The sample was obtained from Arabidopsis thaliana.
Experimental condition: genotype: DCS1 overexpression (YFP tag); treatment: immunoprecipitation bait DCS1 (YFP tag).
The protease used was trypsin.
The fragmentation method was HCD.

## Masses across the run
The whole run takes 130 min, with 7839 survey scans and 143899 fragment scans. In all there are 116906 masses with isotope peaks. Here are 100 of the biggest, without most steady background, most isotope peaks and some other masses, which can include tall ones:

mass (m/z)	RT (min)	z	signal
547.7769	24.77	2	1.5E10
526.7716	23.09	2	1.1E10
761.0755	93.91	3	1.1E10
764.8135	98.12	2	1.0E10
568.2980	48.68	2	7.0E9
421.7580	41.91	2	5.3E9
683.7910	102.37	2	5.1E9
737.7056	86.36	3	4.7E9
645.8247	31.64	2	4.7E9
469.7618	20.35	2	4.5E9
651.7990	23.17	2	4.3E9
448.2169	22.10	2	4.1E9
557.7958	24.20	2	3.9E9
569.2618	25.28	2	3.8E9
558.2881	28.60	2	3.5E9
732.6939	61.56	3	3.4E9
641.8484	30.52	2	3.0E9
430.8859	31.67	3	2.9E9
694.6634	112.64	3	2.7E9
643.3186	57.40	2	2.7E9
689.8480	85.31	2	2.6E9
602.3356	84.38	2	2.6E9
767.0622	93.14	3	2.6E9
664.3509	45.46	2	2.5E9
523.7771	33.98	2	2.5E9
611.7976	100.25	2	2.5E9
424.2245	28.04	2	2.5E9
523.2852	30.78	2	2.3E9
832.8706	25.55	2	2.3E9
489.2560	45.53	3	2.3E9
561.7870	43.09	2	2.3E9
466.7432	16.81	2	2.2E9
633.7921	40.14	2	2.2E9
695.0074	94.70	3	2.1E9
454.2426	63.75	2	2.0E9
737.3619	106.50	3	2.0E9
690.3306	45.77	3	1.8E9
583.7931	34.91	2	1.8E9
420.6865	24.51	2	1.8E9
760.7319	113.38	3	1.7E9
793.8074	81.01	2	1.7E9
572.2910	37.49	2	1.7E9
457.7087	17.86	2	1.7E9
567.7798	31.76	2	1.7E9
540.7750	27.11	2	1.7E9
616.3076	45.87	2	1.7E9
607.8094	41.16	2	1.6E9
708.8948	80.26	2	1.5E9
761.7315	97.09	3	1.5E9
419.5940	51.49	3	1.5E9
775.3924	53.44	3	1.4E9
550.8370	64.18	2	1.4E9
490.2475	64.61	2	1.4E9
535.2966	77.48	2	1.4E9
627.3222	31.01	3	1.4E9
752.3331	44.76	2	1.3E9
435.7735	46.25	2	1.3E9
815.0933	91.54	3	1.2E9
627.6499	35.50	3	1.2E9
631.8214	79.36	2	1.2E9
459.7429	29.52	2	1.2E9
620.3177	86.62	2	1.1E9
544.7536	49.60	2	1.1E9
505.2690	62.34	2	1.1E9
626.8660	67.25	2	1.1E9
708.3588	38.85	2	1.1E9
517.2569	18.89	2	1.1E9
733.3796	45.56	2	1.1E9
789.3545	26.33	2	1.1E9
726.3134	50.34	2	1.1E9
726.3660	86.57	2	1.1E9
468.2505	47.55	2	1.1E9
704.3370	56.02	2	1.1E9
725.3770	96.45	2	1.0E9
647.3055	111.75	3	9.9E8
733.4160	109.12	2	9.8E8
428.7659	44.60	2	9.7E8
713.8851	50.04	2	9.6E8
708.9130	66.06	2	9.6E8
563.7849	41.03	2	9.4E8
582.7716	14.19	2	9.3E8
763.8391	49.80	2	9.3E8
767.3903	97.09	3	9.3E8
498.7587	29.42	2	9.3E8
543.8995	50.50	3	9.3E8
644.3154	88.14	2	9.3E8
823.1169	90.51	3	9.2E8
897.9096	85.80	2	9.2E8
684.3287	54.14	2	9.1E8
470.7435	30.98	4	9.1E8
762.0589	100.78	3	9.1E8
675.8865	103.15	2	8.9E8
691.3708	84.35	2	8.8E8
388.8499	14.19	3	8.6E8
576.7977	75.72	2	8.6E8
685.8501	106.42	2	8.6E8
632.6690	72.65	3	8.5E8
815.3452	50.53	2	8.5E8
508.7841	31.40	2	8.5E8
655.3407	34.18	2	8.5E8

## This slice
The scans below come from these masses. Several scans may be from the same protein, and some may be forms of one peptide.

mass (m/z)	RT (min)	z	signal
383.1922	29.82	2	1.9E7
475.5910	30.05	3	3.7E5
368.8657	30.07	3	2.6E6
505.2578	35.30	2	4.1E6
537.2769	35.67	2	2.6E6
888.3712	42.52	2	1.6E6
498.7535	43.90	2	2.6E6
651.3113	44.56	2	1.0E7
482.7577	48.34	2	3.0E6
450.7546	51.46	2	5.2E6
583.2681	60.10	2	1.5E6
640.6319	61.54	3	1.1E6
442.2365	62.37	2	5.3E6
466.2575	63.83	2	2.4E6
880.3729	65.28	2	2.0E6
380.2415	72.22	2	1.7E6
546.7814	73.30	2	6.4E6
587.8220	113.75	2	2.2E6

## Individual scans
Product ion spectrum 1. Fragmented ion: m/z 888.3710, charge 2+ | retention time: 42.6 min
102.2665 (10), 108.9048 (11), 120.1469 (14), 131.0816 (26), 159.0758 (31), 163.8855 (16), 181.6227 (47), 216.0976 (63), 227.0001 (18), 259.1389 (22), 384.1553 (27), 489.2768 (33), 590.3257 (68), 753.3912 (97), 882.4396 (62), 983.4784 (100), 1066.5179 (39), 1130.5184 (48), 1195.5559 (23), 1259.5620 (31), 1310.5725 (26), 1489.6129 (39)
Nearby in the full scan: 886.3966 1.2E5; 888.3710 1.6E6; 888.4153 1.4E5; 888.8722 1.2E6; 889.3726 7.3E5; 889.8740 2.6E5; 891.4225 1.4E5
Rank 1: SAGADDEM[+15.9949]TEYTNSLR
Estimated confidence: 99%
Also possible: nothing close
From: Importin subunit beta-1 (KPNB1, Q9FJD4)
Labelled peaks: 131.0816 is a2, 159.0758 is b2, 216.0976 is b3, 384.1553 is b5-H2O, 489.2768 is y4, 590.3257 is y5, 753.3912 is y6, 882.4396 is y7, 983.4784 is y8, 1066.5179 is y9-CH4SO, 1130.5184 is y9, 1195.5559 is y10-CH4SO, 1259.5620 is y10, 1489.6129 is y12

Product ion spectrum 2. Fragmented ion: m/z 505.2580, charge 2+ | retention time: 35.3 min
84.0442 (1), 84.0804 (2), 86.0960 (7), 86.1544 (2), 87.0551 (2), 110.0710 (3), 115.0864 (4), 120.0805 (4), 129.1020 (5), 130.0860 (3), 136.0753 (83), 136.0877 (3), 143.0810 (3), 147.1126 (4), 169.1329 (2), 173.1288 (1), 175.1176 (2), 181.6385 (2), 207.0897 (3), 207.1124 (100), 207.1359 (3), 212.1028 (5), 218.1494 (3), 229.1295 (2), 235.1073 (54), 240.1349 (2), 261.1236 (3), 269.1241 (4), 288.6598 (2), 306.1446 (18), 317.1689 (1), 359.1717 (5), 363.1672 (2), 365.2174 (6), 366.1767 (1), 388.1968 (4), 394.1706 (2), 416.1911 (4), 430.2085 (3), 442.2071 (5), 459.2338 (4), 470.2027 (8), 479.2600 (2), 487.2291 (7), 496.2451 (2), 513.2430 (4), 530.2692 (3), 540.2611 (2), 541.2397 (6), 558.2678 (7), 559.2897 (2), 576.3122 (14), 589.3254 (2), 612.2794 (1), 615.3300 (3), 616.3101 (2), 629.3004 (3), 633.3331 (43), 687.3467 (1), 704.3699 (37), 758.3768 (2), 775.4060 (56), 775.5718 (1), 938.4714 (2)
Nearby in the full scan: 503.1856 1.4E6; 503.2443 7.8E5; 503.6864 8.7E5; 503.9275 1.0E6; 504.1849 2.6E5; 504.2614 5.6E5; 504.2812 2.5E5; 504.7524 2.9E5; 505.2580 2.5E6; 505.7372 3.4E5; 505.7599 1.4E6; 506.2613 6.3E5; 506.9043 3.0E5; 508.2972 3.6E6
Rank 1: AYAAGPNFAK
Estimated confidence: 99%
Also possible: nothing close
From: Importin subunit beta-1 (KPNB1, Q9FJD4)
Labelled peaks: 84.0804 is K-NH3 immonium, 87.0551 is N immonium, 115.0864 is int AA-CO, 120.0805 is F immonium, 129.1020 is y1-H2O, 130.0860 is y1-NH3, 136.0753 is Y immonium, 143.0810 is int AA, 147.1126 is y1, 207.1124 is a2, 212.1028 is int PN, 218.1494 is y2, 235.1073 is b2, 269.1241 is int GPN, 288.6598 is y5++, 306.1446 is b3, 317.1689 is y6++, 359.1717 is b4-H2O, 363.1672 is int YAAG, 365.2174 is y3, 416.1911 is b5-H2O, 430.2085 is int PNFA, 479.2600 is y4, 513.2430 is b6-H2O, 559.2897 is y5-NH3, 576.3122 is y5, 616.3101 is y6-NH3, 633.3331 is y6, 687.3467 is y7-NH3, 704.3699 is y7, 758.3768 is y8-NH3, 775.4060 is y8, 938.4714 is y9

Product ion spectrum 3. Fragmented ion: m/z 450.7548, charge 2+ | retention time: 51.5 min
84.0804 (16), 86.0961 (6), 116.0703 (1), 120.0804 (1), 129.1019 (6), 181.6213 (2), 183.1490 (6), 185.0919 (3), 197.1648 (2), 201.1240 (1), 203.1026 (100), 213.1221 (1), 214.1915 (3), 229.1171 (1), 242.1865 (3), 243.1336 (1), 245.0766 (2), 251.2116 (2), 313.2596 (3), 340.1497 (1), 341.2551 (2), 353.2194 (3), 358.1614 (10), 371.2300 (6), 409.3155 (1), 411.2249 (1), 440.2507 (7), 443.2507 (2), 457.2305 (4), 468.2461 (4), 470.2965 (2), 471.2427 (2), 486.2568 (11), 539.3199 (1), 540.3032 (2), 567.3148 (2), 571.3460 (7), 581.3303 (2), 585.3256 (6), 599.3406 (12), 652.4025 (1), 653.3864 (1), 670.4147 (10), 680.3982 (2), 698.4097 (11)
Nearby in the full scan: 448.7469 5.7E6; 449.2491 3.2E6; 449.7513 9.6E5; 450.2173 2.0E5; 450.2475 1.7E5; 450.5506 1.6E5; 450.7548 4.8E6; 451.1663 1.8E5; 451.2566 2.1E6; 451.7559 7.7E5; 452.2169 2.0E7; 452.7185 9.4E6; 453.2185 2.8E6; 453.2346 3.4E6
Rank 1: KLEDIVPS
Estimated confidence: 98%
Also possible: nothing close
From: Eukaryotic translation initiation factor 5A-2 (ELF5A-2, Q93VP3) (or a close relative)
Labelled peaks: 84.0804 is K-NH3 immonium, 86.0961 is L/I immonium, 185.0919 is y2-H2O, 201.1240 is int DI-CO, 203.1026 is y2, 214.1915 is a2, 229.1171 is int DI, 242.1865 is b2, 243.1336 is int LE, 245.0766 is int ED, 340.1497 is int LED-H2O, 353.2194 is b3-H2O, 358.1614 is int LED, 371.2300 is b3, 457.2305 is int EDIV, 468.2461 is b4-H2O, 471.2427 is int LEDI, 486.2568 is b4, 571.3460 is a5, 581.3303 is b5-H2O, 599.3406 is b5, 670.4147 is a6, 680.3982 is b6-H2O, 698.4097 is b6

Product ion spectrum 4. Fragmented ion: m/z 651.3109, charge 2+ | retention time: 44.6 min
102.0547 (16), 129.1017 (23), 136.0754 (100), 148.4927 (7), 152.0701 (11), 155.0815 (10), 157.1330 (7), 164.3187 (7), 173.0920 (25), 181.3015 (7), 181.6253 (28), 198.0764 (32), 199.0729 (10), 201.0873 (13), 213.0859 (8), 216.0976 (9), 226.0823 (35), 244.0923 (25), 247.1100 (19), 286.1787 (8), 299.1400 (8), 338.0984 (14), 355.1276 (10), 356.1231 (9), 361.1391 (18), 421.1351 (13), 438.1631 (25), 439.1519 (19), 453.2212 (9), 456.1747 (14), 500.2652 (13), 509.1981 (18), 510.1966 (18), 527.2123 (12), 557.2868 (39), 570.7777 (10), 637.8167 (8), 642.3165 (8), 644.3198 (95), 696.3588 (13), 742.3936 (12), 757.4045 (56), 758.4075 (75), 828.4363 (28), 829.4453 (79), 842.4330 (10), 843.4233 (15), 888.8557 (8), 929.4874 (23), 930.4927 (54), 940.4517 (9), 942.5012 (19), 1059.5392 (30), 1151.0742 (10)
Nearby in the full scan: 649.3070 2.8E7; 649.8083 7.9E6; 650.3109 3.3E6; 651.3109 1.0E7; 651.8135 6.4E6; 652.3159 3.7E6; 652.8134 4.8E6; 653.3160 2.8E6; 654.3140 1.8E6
Rank 1: ENETALSGPRPM
Estimated confidence: 99%
Also possible: nothing close
From: At2g43770 (At2g43770, O22826)
Labelled peaks: 102.0547 is a1, 216.0976 is a2, 226.0823 is b2-H2O, 244.0923 is b2, 247.1100 is y2, 286.1787 is int TAL, 355.1276 is b3-H2O, 456.1747 is b4-H2O, 500.2652 is y4, 527.2123 is b5-H2O, 557.2868 is y5, 644.3198 is y6, 757.4045 is y7, 828.4363 is y8, 929.4874 is y9

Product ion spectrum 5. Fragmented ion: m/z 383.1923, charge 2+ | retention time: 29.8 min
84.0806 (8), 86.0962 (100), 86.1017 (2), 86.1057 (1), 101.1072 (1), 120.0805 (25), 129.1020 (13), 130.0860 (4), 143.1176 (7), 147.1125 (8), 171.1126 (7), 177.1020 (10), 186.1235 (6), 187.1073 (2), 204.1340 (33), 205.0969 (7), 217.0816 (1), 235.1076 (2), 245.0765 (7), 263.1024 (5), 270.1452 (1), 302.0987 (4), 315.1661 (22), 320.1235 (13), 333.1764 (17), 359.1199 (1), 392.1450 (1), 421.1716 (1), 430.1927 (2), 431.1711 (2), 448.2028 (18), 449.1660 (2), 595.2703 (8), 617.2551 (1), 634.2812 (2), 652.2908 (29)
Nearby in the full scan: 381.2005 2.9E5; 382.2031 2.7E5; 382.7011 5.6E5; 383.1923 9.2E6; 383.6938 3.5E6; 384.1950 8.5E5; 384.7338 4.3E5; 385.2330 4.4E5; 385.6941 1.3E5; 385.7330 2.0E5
Rank 1: LGFDEGK
Estimated confidence: 99%
Also possible: nothing close
From: Eukaryotic translation initiation factor 5A-2 (ELF5A-2, Q93VP3)
Labelled peaks: 84.0806 is K-NH3 immonium, 86.0962 is L/I immonium, 101.1072 is K immonium, 120.0805 is F immonium, 129.1020 is y1-H2O, 130.0860 is y1-NH3, 143.1176 is a2, 147.1125 is y1, 171.1126 is b2, 177.1020 is int GF-CO, 186.1235 is y2-H2O, 187.1073 is y2-NH3, 204.1340 is y2, 205.0969 is int GF, 217.0816 is int DE-CO, 235.1076 is int FD-CO, 245.0765 is int DE, 263.1024 is int FD, 302.0987 is int DEG, 315.1661 is y3-H2O, 320.1235 is int GFD, 333.1764 is y3, 392.1450 is int FDE, 430.1927 is y4-H2O, 448.2028 is y4, 449.1660 is int GFDE, 595.2703 is y5, 634.2812 is y6-H2O, 652.2908 is y6

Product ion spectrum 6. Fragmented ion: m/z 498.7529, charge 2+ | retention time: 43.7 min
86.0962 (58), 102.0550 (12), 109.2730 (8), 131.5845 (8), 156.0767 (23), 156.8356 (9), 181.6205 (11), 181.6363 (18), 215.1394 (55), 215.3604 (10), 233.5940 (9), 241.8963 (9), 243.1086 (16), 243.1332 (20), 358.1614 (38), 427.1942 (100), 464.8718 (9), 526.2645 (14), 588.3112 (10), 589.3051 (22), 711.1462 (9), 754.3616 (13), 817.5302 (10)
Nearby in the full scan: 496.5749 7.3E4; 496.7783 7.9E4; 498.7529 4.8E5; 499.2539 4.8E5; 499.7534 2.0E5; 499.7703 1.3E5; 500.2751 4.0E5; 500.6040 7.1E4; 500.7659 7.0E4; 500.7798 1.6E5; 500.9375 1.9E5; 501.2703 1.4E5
Rank 1: LEDIVPSSH
Estimated confidence: 99%
Also possible: nothing close
From: Eukaryotic translation initiation factor 5A-2 (ELF5A-2, Q93VP3) (or a close relative)
Labelled peaks: 86.0962 is L/I immonium, 102.0550 is E immonium, 156.0767 is y1, 215.1394 is a2, 243.1086 is y2, 243.1332 is b2, 358.1614 is b3, 427.1942 is y4, 526.2645 is y5

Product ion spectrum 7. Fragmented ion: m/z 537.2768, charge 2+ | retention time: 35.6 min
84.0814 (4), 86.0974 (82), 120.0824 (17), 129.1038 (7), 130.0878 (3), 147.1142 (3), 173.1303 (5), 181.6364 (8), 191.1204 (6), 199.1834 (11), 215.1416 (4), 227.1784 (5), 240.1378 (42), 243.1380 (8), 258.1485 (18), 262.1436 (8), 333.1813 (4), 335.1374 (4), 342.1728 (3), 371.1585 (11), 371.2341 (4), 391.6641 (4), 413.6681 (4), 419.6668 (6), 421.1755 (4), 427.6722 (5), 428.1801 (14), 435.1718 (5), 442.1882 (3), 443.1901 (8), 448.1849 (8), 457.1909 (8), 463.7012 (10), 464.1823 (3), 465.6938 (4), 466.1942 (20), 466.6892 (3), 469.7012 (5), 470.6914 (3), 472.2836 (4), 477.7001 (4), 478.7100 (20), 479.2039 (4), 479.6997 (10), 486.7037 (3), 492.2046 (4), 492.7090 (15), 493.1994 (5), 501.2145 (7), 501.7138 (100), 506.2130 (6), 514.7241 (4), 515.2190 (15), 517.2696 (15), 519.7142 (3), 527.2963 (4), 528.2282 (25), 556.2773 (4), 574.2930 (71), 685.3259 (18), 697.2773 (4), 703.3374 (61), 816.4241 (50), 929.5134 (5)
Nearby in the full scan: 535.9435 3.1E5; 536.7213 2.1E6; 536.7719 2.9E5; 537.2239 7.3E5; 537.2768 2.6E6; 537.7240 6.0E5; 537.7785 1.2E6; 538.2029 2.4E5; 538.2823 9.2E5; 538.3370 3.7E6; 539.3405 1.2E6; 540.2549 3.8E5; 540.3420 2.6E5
Rank 1: GSILEGPSADK
Estimated confidence: 99%
Also possible: nothing close
From: Importin subunit beta-1 (KPNB1, Q9FJD4)
Labelled peaks: 84.0814 is K-NH3 immonium, 86.0974 is L/I immonium, 129.1038 is y1-H2O, 130.0878 is y1-NH3, 147.1142 is y1, 199.1834 is int IL-CO, 215.1416 is int LE-CO, 227.1784 is int IL, 240.1378 is b3-H2O, 243.1380 is int LE, 258.1485 is b3, 262.1436 is y2, 333.1813 is y3, 371.1585 is int EGPS, 371.2341 is b4, 517.2696 is y5, 556.2773 is y6-H2O, 574.2930 is y6, 685.3259 is y7-H2O, 703.3374 is y7, 816.4241 is y8, 929.5134 is y9

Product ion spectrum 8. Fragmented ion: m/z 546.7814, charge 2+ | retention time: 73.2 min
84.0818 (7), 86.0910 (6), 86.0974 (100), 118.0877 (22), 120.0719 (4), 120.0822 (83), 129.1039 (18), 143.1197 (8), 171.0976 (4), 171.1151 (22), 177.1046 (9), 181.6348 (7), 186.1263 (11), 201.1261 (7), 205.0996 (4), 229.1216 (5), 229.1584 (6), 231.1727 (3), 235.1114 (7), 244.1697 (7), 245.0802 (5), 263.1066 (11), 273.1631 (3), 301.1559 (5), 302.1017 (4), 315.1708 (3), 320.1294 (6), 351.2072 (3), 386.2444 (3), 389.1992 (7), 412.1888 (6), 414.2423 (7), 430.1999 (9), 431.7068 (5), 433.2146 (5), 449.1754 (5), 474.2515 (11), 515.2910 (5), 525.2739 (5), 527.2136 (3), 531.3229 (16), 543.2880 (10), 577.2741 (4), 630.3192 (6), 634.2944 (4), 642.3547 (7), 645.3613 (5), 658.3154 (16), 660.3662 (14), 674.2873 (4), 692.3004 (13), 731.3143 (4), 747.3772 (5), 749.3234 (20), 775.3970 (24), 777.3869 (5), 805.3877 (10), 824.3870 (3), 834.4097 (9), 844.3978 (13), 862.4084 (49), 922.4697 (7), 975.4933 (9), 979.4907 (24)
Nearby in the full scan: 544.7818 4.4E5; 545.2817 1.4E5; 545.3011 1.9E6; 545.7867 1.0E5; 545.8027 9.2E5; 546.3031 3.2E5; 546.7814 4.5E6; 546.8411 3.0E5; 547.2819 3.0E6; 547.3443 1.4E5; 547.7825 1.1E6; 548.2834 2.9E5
Compared with scan 5, this peptide measures about 327.18 Da heavier. Shared peaks include that scan's b2. Shifted by that mass: that scan's y2 to 531.3229 (y5 here), y3 to 660.3662 (y6 here), y4 to 775.3970 (y7 here), y5 to 922.4697 (y8 here), y6 to 979.4907 (y9 here).
Rank 1: LGFDEGKDIV
Estimated confidence: 99%
Also possible: nothing close
From: Eukaryotic translation initiation factor 5A-2 (ELF5A-2, Q93VP3)
Labelled peaks: 84.0818 is K-NH3 immonium, 86.0974 is L/I immonium, 118.0877 is y1, 120.0822 is F immonium, 143.1197 is a2, 171.1151 is b2, 177.1046 is int GF-CO, 186.1263 is int GK, 201.1261 is int DI-CO, 205.0996 is int GF, 229.1216 is int DI, 231.1727 is y2, 235.1114 is int FD-CO, 245.0802 is int DE, 263.1066 is int FD, 301.1559 is int GKD, 302.1017 is int DEG, 315.1708 is int EGK, 320.1294 is int GFD, 414.2423 is int GKDI, 430.1999 is int DEGK, 431.7068 is b8++, 433.2146 is b4, 449.1754 is int GFDE, 531.3229 is y5, 642.3547 is y6-H2O, 660.3662 is y6, 747.3772 is b7, 775.3970 is y7, 834.4097 is a8, 844.3978 is b8-H2O, 862.4084 is b8, 922.4697 is y8, 975.4933 is b9, 979.4907 is y9

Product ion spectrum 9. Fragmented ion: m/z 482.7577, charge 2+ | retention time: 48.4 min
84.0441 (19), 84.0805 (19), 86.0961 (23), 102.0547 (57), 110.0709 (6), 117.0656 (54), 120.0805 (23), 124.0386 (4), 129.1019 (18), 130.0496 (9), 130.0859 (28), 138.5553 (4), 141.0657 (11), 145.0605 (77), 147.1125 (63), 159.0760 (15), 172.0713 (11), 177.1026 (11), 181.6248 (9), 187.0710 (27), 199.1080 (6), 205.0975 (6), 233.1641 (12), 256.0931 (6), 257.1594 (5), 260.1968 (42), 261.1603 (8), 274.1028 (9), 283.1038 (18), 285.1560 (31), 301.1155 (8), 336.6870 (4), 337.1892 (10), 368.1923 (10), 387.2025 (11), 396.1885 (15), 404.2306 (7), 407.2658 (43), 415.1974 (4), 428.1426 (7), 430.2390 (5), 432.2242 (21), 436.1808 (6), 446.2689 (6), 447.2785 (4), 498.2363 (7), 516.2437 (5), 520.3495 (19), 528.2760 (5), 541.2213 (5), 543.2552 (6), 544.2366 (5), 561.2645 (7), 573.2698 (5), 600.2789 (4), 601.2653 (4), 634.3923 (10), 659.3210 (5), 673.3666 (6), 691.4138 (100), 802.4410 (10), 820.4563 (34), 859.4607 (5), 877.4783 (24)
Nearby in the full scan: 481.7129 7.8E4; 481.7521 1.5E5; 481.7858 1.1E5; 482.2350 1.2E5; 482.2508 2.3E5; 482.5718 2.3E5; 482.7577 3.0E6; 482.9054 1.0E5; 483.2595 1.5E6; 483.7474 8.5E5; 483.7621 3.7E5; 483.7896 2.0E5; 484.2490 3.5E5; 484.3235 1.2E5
Rank 1: SGEGNLFIK
Estimated confidence: 99%
Also possible: nothing close
From: Aha1 domain-containing protein (MEC18.18, Q9LHL7)
Labelled peaks: 84.0441 is E-H2O immonium, 84.0805 is K-NH3 immonium, 86.0961 is L/I immonium, 102.0547 is E immonium, 117.0656 is a2, 120.0805 is F immonium, 129.1019 is y1-H2O, 130.0859 is y1-NH3, 145.0605 is b2, 147.1125 is y1, 159.0760 is int GE-CO, 172.0713 is int GN, 187.0710 is int GE, 233.1641 is int LF-CO, 256.0931 is b3-H2O, 260.1968 is y2, 261.1603 is int LF, 274.1028 is b3, 283.1038 is int EGN-H2O, 285.1560 is int GNL, 301.1155 is int EGN, 407.2658 is y3, 428.1426 is b5-NH3, 430.2390 is y8-H2O++, 432.2242 is int GNLF, 520.3495 is y4, 541.2213 is b6-NH3, 634.3923 is y5, 691.4138 is y6, 802.4410 is y7-H2O, 820.4563 is y7, 859.4607 is y8-H2O, 877.4783 is y8

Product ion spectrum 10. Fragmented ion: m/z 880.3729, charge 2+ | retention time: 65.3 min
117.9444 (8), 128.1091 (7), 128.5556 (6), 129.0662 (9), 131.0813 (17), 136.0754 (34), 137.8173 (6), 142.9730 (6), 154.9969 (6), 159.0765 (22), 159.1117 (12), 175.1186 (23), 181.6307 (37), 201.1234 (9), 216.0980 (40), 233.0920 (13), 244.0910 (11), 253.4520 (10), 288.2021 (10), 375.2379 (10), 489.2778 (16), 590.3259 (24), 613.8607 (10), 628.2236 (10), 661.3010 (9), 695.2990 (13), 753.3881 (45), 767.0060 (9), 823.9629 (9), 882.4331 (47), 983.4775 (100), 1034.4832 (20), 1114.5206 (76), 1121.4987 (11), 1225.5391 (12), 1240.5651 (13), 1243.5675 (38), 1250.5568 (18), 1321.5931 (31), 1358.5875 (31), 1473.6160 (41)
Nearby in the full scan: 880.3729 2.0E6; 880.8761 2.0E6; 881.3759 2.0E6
Relative to scan 1, the neutral mass is about 16.00 Da lighter. Shared peaks include that scan's b2, b3, y4, y5, y6, y7 and y8. Shifted by that mass: scan 1's y9 to 1114.5206, y10 to 1243.5675, y12 to 1473.6160.
Rank 1: SAGADDEMTEYTNSLR
Estimated confidence: 99%
Also possible: nothing close
From: Importin subunit beta-1 (KPNB1, Q9FJD4)
Labelled peaks: 129.0662 is int AG, 131.0813 is a2, 136.0754 is Y immonium, 159.0765 is b2, 175.1186 is y1, 201.1234 is int SL, 216.0980 is b3, 244.0910 is int GAD, 288.2021 is y2, 375.2379 is y3, 489.2778 is y4, 590.3259 is y5, 628.2236 is b7-H2O, 753.3881 is y6, 882.4331 is y7, 983.4775 is y8, 1114.5206 is y9, 1243.5675 is y10, 1358.5875 is y11, 1473.6160 is y12

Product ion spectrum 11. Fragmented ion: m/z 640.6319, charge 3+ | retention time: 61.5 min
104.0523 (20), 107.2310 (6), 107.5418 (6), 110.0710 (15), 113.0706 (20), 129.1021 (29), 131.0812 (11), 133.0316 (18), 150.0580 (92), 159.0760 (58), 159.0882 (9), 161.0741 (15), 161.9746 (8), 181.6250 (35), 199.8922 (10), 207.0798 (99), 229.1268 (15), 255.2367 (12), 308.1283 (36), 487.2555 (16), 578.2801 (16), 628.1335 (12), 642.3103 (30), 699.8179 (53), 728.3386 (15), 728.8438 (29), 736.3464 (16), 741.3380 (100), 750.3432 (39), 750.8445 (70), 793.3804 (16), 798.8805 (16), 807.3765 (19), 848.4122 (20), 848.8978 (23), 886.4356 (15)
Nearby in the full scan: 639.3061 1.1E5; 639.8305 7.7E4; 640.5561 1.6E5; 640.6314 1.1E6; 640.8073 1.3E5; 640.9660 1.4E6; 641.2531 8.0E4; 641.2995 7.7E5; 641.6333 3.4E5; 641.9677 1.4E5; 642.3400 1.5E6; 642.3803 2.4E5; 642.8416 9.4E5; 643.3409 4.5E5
Rank 1: KGEATMTLEGHQDTITGM
Estimated confidence: 90%
Also possible: nothing close
From: At2g43770 (At2g43770, O22826)
Labelled peaks: 104.0523 is M immonium, 110.0710 is H immonium, 131.0812 is int TG-CO, 150.0580 is y1, 159.0760 is int TG, 207.0798 is y2, 308.1283 is y3, 487.2555 is b5, 578.2801 is b11++, 642.3103 is b12++, 699.8179 is b13++, 741.3380 is b14-H2O++, 750.3432 is b14++, 750.8445 is b14++ M+1, 848.4122 is b16-H2O++, 848.8978 is b16-NH3++

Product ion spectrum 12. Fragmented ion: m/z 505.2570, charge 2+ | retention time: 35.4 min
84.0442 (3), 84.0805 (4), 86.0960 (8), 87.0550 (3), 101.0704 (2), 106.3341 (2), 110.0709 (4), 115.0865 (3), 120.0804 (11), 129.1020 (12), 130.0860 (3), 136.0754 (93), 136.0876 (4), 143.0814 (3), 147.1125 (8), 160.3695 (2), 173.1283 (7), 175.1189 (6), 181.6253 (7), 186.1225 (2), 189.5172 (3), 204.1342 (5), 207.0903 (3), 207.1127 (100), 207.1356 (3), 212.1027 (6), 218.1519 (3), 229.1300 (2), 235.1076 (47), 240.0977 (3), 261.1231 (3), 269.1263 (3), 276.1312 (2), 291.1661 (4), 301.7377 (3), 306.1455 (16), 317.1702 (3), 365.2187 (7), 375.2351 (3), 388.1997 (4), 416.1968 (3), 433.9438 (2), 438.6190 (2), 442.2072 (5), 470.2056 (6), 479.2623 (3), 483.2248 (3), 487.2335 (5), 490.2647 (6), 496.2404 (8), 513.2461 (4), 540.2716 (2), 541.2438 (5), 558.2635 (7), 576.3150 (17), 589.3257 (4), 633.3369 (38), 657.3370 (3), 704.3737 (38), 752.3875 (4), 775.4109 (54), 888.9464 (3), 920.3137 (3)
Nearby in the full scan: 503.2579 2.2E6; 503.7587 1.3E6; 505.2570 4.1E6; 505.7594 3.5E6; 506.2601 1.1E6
Same precursor as scan 2 and at about the same time. The peaks in common include that scan's y2, y3, y4, y5, y6, y6++, y7 and y8.
Rank 1: AYAAGPNFAK
Estimated confidence: 99%
Also possible: nothing close
From: Importin subunit beta-1 (KPNB1, Q9FJD4)
Labelled peaks: 84.0805 is K-NH3 immonium, 87.0550 is N immonium, 115.0865 is int AA-CO, 120.0804 is F immonium, 129.1020 is y1-H2O, 130.0860 is y1-NH3, 136.0754 is Y immonium, 143.0814 is int AA, 147.1125 is y1, 207.1127 is a2, 212.1027 is int PN, 218.1519 is y2, 235.1076 is b2, 269.1263 is int GPN, 306.1455 is b3, 317.1702 is y6++, 365.2187 is y3, 416.1968 is b5-H2O, 479.2623 is y4, 513.2461 is b6-H2O, 576.3150 is y5, 633.3369 is y6, 704.3737 is y7, 775.4109 is y8

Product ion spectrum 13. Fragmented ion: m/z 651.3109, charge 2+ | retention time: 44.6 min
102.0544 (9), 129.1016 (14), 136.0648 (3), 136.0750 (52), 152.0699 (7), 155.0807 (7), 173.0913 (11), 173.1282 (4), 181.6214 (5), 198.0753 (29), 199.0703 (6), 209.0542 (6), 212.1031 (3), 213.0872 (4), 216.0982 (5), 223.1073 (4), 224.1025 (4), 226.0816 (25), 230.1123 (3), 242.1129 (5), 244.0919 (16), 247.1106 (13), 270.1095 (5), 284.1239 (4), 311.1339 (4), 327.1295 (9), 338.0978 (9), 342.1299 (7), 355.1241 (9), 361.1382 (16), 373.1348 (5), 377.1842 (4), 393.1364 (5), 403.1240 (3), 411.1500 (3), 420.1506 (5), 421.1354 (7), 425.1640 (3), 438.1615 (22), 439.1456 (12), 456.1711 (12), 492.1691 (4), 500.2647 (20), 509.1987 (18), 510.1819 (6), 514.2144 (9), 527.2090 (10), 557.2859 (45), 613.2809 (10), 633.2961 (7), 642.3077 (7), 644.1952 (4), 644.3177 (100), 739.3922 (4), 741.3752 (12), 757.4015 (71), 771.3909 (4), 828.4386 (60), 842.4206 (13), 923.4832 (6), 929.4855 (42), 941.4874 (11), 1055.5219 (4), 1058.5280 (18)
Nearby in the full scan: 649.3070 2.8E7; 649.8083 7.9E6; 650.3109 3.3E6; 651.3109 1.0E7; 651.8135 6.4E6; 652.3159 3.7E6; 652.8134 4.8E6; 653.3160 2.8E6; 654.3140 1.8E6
The same precursor as scan 4 and at about the same time. Recurring here: scan 4's b2, y2, y4, y5, y6, y7, y8 and y9.
Rank 1: ENETALSGPRPM
Estimated confidence: 99%
Also possible: nothing close
From: At2g43770 (At2g43770, O22826)
Labelled peaks: 102.0544 is a1, 155.0807 is int GP, 173.0913 is int TA, 216.0982 is a2, 224.1025 is int SGP-H2O, 226.0816 is b2-H2O, 242.1129 is int SGP, 244.0919 is b2, 247.1106 is y2, 355.1241 is b3-H2O, 373.1348 is b3, 456.1711 is b4-H2O, 500.2647 is y4, 527.2090 is b5-H2O, 557.2859 is y5, 642.3077 is parent-H2O++, 644.3177 is y6, 739.3922 is y7-H2O, 757.4015 is y7, 828.4386 is y8, 929.4855 is y9, 1058.5280 is y10

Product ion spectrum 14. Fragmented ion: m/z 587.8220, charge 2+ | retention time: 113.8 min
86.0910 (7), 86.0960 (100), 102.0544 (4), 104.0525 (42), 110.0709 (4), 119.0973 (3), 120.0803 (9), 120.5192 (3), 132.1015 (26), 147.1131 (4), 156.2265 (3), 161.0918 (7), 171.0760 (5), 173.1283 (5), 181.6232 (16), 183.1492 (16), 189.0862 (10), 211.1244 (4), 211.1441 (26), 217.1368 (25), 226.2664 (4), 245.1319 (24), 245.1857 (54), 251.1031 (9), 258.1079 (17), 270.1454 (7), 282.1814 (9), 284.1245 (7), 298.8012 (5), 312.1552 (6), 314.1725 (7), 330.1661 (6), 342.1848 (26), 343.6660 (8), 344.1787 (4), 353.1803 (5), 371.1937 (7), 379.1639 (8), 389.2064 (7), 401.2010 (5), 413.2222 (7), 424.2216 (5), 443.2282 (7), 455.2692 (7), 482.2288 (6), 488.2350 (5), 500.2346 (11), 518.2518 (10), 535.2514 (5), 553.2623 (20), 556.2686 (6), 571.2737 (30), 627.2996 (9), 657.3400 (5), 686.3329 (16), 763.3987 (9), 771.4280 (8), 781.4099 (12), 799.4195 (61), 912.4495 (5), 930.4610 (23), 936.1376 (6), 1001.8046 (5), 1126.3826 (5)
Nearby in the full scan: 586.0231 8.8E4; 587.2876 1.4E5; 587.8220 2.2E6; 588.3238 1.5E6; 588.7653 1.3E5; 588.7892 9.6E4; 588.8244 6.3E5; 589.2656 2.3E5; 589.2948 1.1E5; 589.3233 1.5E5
Rank 1: TSSLEAPIMLL
Estimated confidence: 99%
Also possible: nothing close
From: At2g43770 (At2g43770, O22826)
Labelled peaks: 86.0960 is L/I immonium, 102.0544 is E immonium, 104.0525 is M immonium, 132.1015 is y1, 161.0918 is a2, 171.0760 is b2-H2O, 183.1492 is int PI-CO, 189.0862 is b2, 211.1441 is int PI, 217.1368 is int IM-CO, 245.1319 is int IM, 245.1857 is y2, 258.1079 is b3-H2O, 282.1814 is int API, 312.1552 is int SLE-H2O, 314.1725 is int LEA, 330.1661 is int SLE, 342.1848 is int PIM, 371.1937 is b4-H2O, 389.2064 is b4, 401.2010 is int SLEA, 413.2222 is int APIM, 455.2692 is int PIML, 500.2346 is b5-H2O, 518.2518 is b5, 571.2737 is b6-H2O, 686.3329 is b7, 771.4280 is a8, 781.4099 is b8-H2O, 799.4195 is b8, 912.4495 is b9-H2O, 930.4610 is b9

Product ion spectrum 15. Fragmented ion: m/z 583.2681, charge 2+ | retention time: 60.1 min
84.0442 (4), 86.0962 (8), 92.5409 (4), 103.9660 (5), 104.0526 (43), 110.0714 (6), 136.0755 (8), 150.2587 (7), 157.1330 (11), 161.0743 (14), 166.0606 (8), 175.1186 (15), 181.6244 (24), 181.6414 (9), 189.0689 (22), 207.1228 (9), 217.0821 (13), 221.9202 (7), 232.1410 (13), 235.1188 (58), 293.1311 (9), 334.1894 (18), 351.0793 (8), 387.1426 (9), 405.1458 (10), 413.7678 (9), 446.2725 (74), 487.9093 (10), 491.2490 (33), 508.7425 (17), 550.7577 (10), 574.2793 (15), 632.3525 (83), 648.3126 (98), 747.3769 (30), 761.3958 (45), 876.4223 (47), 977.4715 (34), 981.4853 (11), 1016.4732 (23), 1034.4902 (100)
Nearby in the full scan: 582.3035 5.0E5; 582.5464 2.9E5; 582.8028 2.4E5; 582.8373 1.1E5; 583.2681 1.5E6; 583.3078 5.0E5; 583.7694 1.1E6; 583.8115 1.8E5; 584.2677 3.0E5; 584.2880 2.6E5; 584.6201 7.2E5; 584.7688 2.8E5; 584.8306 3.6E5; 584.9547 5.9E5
Rank 1: MGTDEWGLTR
Estimated confidence: 99%
Also possible: nothing close
From: Annexin D2 (ANN2, Q9XEE2)
Labelled peaks: 84.0442 is E-H2O immonium, 86.0962 is L/I immonium, 104.0526 is M immonium, 161.0743 is a2, 175.1186 is y1, 189.0689 is b2, 217.0821 is int TD, 405.1458 is b4, 446.2725 is y4, 508.7425 is y9-H2O++, 632.3525 is y5, 761.3958 is y6, 876.4223 is y7, 977.4715 is y8, 1016.4732 is y9-H2O, 1034.4902 is y9

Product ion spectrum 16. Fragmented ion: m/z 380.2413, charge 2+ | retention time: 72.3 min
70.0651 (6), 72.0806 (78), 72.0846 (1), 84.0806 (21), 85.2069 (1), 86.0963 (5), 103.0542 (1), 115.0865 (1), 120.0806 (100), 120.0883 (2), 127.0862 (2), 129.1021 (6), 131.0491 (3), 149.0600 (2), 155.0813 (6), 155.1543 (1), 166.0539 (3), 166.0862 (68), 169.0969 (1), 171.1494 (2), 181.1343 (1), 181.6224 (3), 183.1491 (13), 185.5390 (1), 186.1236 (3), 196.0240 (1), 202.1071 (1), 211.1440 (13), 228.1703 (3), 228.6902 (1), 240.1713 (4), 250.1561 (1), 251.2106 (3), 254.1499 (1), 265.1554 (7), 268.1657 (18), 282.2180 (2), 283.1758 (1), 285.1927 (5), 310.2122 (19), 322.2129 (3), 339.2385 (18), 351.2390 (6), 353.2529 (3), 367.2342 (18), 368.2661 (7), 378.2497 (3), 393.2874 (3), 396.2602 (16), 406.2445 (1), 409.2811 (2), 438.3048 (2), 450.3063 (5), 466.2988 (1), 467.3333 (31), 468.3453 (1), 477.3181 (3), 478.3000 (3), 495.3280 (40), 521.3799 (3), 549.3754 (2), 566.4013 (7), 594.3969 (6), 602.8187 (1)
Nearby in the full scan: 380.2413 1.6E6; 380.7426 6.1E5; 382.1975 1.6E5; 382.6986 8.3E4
Rank 1: KGPLVVF
Estimated confidence: 95%
Also possible: nothing close
From: Large ribosomal subunit protein uL4y (RPL4D, P49691)
Labelled peaks: 70.0651 is P immonium, 72.0806 is V immonium, 84.0806 is K-NH3 immonium, 86.0963 is L/I immonium, 120.0806 is F immonium, 127.0862 is int GP-CO, 155.0813 is int GP, 166.0862 is y1, 169.0969 is b2-NH3, 183.1491 is int PL-CO, 186.1236 is b2, 211.1440 is int PL, 265.1554 is y2, 268.1657 is int GPL, 283.1758 is b3, 310.2122 is int PLV, 367.2342 is int GPLV, 368.2661 is a4, 378.2497 is b4-H2O, 396.2602 is b4, 409.2811 is int PLVV, 467.3333 is a5, 477.3181 is b5-H2O, 478.3000 is b5-NH3, 495.3280 is b5, 566.4013 is a6, 594.3969 is b6

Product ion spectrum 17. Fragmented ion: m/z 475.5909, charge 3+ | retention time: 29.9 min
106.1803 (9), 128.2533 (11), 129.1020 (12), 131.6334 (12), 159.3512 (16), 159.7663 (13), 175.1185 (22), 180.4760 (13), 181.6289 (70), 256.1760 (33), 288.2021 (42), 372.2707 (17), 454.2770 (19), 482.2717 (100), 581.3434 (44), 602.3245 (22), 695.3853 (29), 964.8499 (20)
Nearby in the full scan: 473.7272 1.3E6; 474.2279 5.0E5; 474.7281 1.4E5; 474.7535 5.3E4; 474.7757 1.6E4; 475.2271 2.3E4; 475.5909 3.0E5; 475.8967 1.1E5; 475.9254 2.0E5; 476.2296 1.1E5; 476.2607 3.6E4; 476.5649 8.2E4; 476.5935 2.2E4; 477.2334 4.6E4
Rank 1: RVPEVNQQGEIR
Estimated confidence: 99%
Also possible: nothing close
From: Coronatine-insensitive protein 1 (COI1, O04197)
Labelled peaks: 175.1185 is y1, 256.1760 is b2, 288.2021 is y2, 454.2770 is a4, 482.2717 is b4, 581.3434 is b5, 602.3245 is y5, 695.3853 is b6

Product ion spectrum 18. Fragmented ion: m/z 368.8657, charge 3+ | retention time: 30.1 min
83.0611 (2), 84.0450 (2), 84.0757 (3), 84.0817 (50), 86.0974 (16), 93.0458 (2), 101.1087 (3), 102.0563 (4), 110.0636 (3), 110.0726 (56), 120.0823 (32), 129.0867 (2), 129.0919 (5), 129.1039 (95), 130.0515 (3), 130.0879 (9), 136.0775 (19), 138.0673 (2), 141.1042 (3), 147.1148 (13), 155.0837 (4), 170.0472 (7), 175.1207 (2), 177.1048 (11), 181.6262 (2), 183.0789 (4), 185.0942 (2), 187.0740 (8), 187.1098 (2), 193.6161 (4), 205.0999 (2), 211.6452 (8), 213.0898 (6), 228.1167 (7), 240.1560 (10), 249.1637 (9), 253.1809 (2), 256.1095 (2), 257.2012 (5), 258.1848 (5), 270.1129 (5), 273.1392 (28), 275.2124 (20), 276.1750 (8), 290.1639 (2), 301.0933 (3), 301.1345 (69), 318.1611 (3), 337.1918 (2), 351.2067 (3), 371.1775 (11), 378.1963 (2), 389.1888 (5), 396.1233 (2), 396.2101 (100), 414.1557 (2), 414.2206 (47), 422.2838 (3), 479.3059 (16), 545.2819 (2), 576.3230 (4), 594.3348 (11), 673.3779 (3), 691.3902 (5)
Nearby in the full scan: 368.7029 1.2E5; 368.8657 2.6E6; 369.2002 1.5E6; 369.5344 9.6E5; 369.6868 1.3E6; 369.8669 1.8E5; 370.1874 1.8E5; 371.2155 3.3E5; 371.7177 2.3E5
Rank 1: HYLPN[+0.9840]GFKK
Estimated confidence: 99%
Also possible: nothing close
From: Large ribosomal subunit protein eL32z (RPL32A, P49211) (or a close relative)
Labelled peaks: 84.0817 is K-NH3 immonium, 86.0974 is L/I immonium, 101.1087 is K immonium, 110.0726 is H immonium, 120.0823 is F immonium, 129.1039 is y1-H2O, 130.0879 is y1-NH3, 136.0775 is Y immonium, 147.1148 is y1, 177.1048 is int GF-CO, 185.0942 is int PN[+0.9840]-CO, 205.0999 is int GF, 211.6452 is y3++, 213.0898 is int PN[+0.9840], 240.1560 is y4++, 257.2012 is y2-H2O, 258.1848 is y2-NH3, 270.1129 is int PN[+0.9840]G, 273.1392 is a2, 275.2124 is y2, 276.1750 is int FK, 301.1345 is b2, 396.2101 is b3-H2O, 414.2206 is b3, 422.2838 is y3, 479.3059 is y4, 545.2819 is int PN[+0.9840]GFK, 594.3348 is y5, 691.3902 is y6

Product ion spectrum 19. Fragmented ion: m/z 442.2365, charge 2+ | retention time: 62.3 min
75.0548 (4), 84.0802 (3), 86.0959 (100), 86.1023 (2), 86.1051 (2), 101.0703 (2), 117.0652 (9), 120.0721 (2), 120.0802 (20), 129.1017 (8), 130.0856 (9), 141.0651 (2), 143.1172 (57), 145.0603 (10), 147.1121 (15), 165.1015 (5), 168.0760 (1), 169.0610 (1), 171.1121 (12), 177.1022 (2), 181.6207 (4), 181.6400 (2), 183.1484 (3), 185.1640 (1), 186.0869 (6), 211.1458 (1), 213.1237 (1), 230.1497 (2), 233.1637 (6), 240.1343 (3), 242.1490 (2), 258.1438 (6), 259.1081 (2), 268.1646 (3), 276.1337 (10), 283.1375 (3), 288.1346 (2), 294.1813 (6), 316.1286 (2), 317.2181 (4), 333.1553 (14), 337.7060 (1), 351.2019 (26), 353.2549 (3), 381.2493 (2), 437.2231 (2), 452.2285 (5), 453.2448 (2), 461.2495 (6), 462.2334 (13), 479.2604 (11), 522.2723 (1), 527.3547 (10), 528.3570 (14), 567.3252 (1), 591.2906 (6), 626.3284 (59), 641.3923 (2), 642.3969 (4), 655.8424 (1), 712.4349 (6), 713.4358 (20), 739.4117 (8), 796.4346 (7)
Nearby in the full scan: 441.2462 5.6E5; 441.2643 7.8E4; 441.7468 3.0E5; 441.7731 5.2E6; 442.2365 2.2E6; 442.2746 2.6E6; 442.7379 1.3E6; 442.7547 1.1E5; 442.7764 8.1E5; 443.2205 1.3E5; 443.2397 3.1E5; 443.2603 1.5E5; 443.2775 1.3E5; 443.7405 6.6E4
Rank 1: SGIFQGFK
Estimated confidence: 99%
Also possible: nothing close
From: Importin subunit beta-1 (KPNB1, Q9FJD4)
Labelled peaks: 84.0802 is K-NH3 immonium, 86.0959 is L/I immonium, 101.0703 is Q immonium, 117.0652 is a2, 120.0802 is F immonium, 129.1017 is y1-H2O, 130.0856 is y1-NH3, 143.1172 is int GI-CO, 145.0603 is b2, 147.1121 is y1, 171.1121 is int GI, 186.0869 is int QG, 230.1497 is a3, 240.1343 is y4++, 258.1438 is b3, 276.1337 is int FQ, 294.1813 is y2, 333.1553 is int FQG, 351.2019 is y3, 461.2495 is y4-H2O, 462.2334 is y4-NH3, 479.2604 is y4, 626.3284 is y5, 739.4117 is y6, 796.4346 is y7

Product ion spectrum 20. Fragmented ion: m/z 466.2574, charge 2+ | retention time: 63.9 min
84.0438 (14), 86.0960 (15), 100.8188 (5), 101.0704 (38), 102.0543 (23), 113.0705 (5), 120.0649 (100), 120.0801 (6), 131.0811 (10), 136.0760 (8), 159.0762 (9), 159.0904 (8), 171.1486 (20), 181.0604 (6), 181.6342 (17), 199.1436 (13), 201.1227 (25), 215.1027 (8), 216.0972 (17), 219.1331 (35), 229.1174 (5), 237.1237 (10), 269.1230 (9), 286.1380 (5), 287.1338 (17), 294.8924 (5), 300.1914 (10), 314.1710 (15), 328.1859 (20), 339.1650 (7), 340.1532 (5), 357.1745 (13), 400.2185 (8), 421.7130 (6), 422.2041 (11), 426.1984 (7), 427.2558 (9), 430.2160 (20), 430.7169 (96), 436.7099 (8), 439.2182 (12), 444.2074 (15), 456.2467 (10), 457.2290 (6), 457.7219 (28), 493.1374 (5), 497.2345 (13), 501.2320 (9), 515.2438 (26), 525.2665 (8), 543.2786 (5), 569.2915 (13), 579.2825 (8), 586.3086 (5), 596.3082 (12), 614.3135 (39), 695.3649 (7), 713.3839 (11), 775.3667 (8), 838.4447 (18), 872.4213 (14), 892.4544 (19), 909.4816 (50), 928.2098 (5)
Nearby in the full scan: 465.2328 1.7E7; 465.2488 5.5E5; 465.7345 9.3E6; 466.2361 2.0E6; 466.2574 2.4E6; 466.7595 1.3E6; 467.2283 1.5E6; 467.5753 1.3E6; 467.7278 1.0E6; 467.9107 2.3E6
Rank 1: ASQLDVVVT
Estimated confidence: 99%
Also possible: nothing close
From: Large ribosomal subunit protein eL32z (RPL32A, P49211)
Labelled peaks: 84.0438 is Q-NH3 immonium, 86.0960 is L/I immonium, 101.0704 is Q immonium, 102.0543 is y1-H2O, 120.0649 is y1, 131.0811 is a2, 159.0762 is b2, 201.1227 is y2-H2O, 219.1331 is y2, 269.1230 is b3-H2O, 287.1338 is b3, 300.1914 is y3-H2O, 314.1710 is int DVV, 328.1859 is int LDV, 357.1745 is int QLD, 400.2185 is b4, 427.2558 is int LDVV, 444.2074 is int SQLD, 456.2467 is int QLDV, 497.2345 is b5-H2O, 515.2438 is b5, 596.3082 is b6-H2O, 614.3135 is b6, 695.3649 is b7-H2O, 713.3839 is b7

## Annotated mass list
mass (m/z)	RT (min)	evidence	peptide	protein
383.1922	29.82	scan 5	LGFDEGK	ELF5A-2
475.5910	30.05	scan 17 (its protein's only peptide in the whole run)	RVPEVNQQGEIR	COI1 (rests on one peptide)
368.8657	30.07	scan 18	HYLPN[+0.9840]GFKK	RPL32A (or a close relative)
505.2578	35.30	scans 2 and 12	AYAAGPNFAK	KPNB1
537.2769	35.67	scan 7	GSILEGPSADK	KPNB1
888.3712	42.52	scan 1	SAGADDEM[+15.9949]TEYTNSLR	KPNB1
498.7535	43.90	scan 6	LEDIVPSSH	ELF5A-2 (or a close relative)
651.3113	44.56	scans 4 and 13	ENETALSGPRPM	At2g43770 (O22826)
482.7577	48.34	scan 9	SGEGNLFIK	MEC18.18
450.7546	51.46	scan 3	KLEDIVPS	ELF5A-2 (or a close relative)
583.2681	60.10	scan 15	MGTDEWGLTR	ANN2
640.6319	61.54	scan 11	KGEATMTLEGHQDTITGM	At2g43770 (O22826)
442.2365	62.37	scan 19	SGIFQGFK	KPNB1
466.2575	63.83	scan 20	ASQLDVVVT	RPL32A
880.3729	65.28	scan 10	SAGADDEMTEYTNSLR	KPNB1
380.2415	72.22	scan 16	KGPLVVF	RPL4D
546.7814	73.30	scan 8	LGFDEGKDIV	ELF5A-2
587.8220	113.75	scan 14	TSSLEAPIMLL	At2g43770 (O22826)

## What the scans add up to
- Scans 1, 2, 7, 10, 12 and 19: 4 peptides of Importin subunit beta-1 (KPNB1, Q9FJD4). These scans cover residues 392-402, 634-643, 747-762 and 770-777 of its 870 residues.
- Scans 3, 5, 6 and 8: 4 peptides of Eukaryotic translation initiation factor 5A-2 (ELF5A-2, Q93VP3). These scans cover residues 69-78 and 128-137 of its 159 residues. 2 of the peptides could also come from a close relative.
- Scans 4, 11, 13 and 14: 3 peptides of At2g43770 (At2g43770, O22826). These scans cover residues 7-18, 39-49 and 211-228 of its 343 residues.
- Scans 18 and 20: 2 peptides of Large ribosomal subunit protein eL32z (RPL32A, P49211). These scans cover residues 66-74 and 113-121 of its 133 residues. 1 of the peptides could also come from a close relative.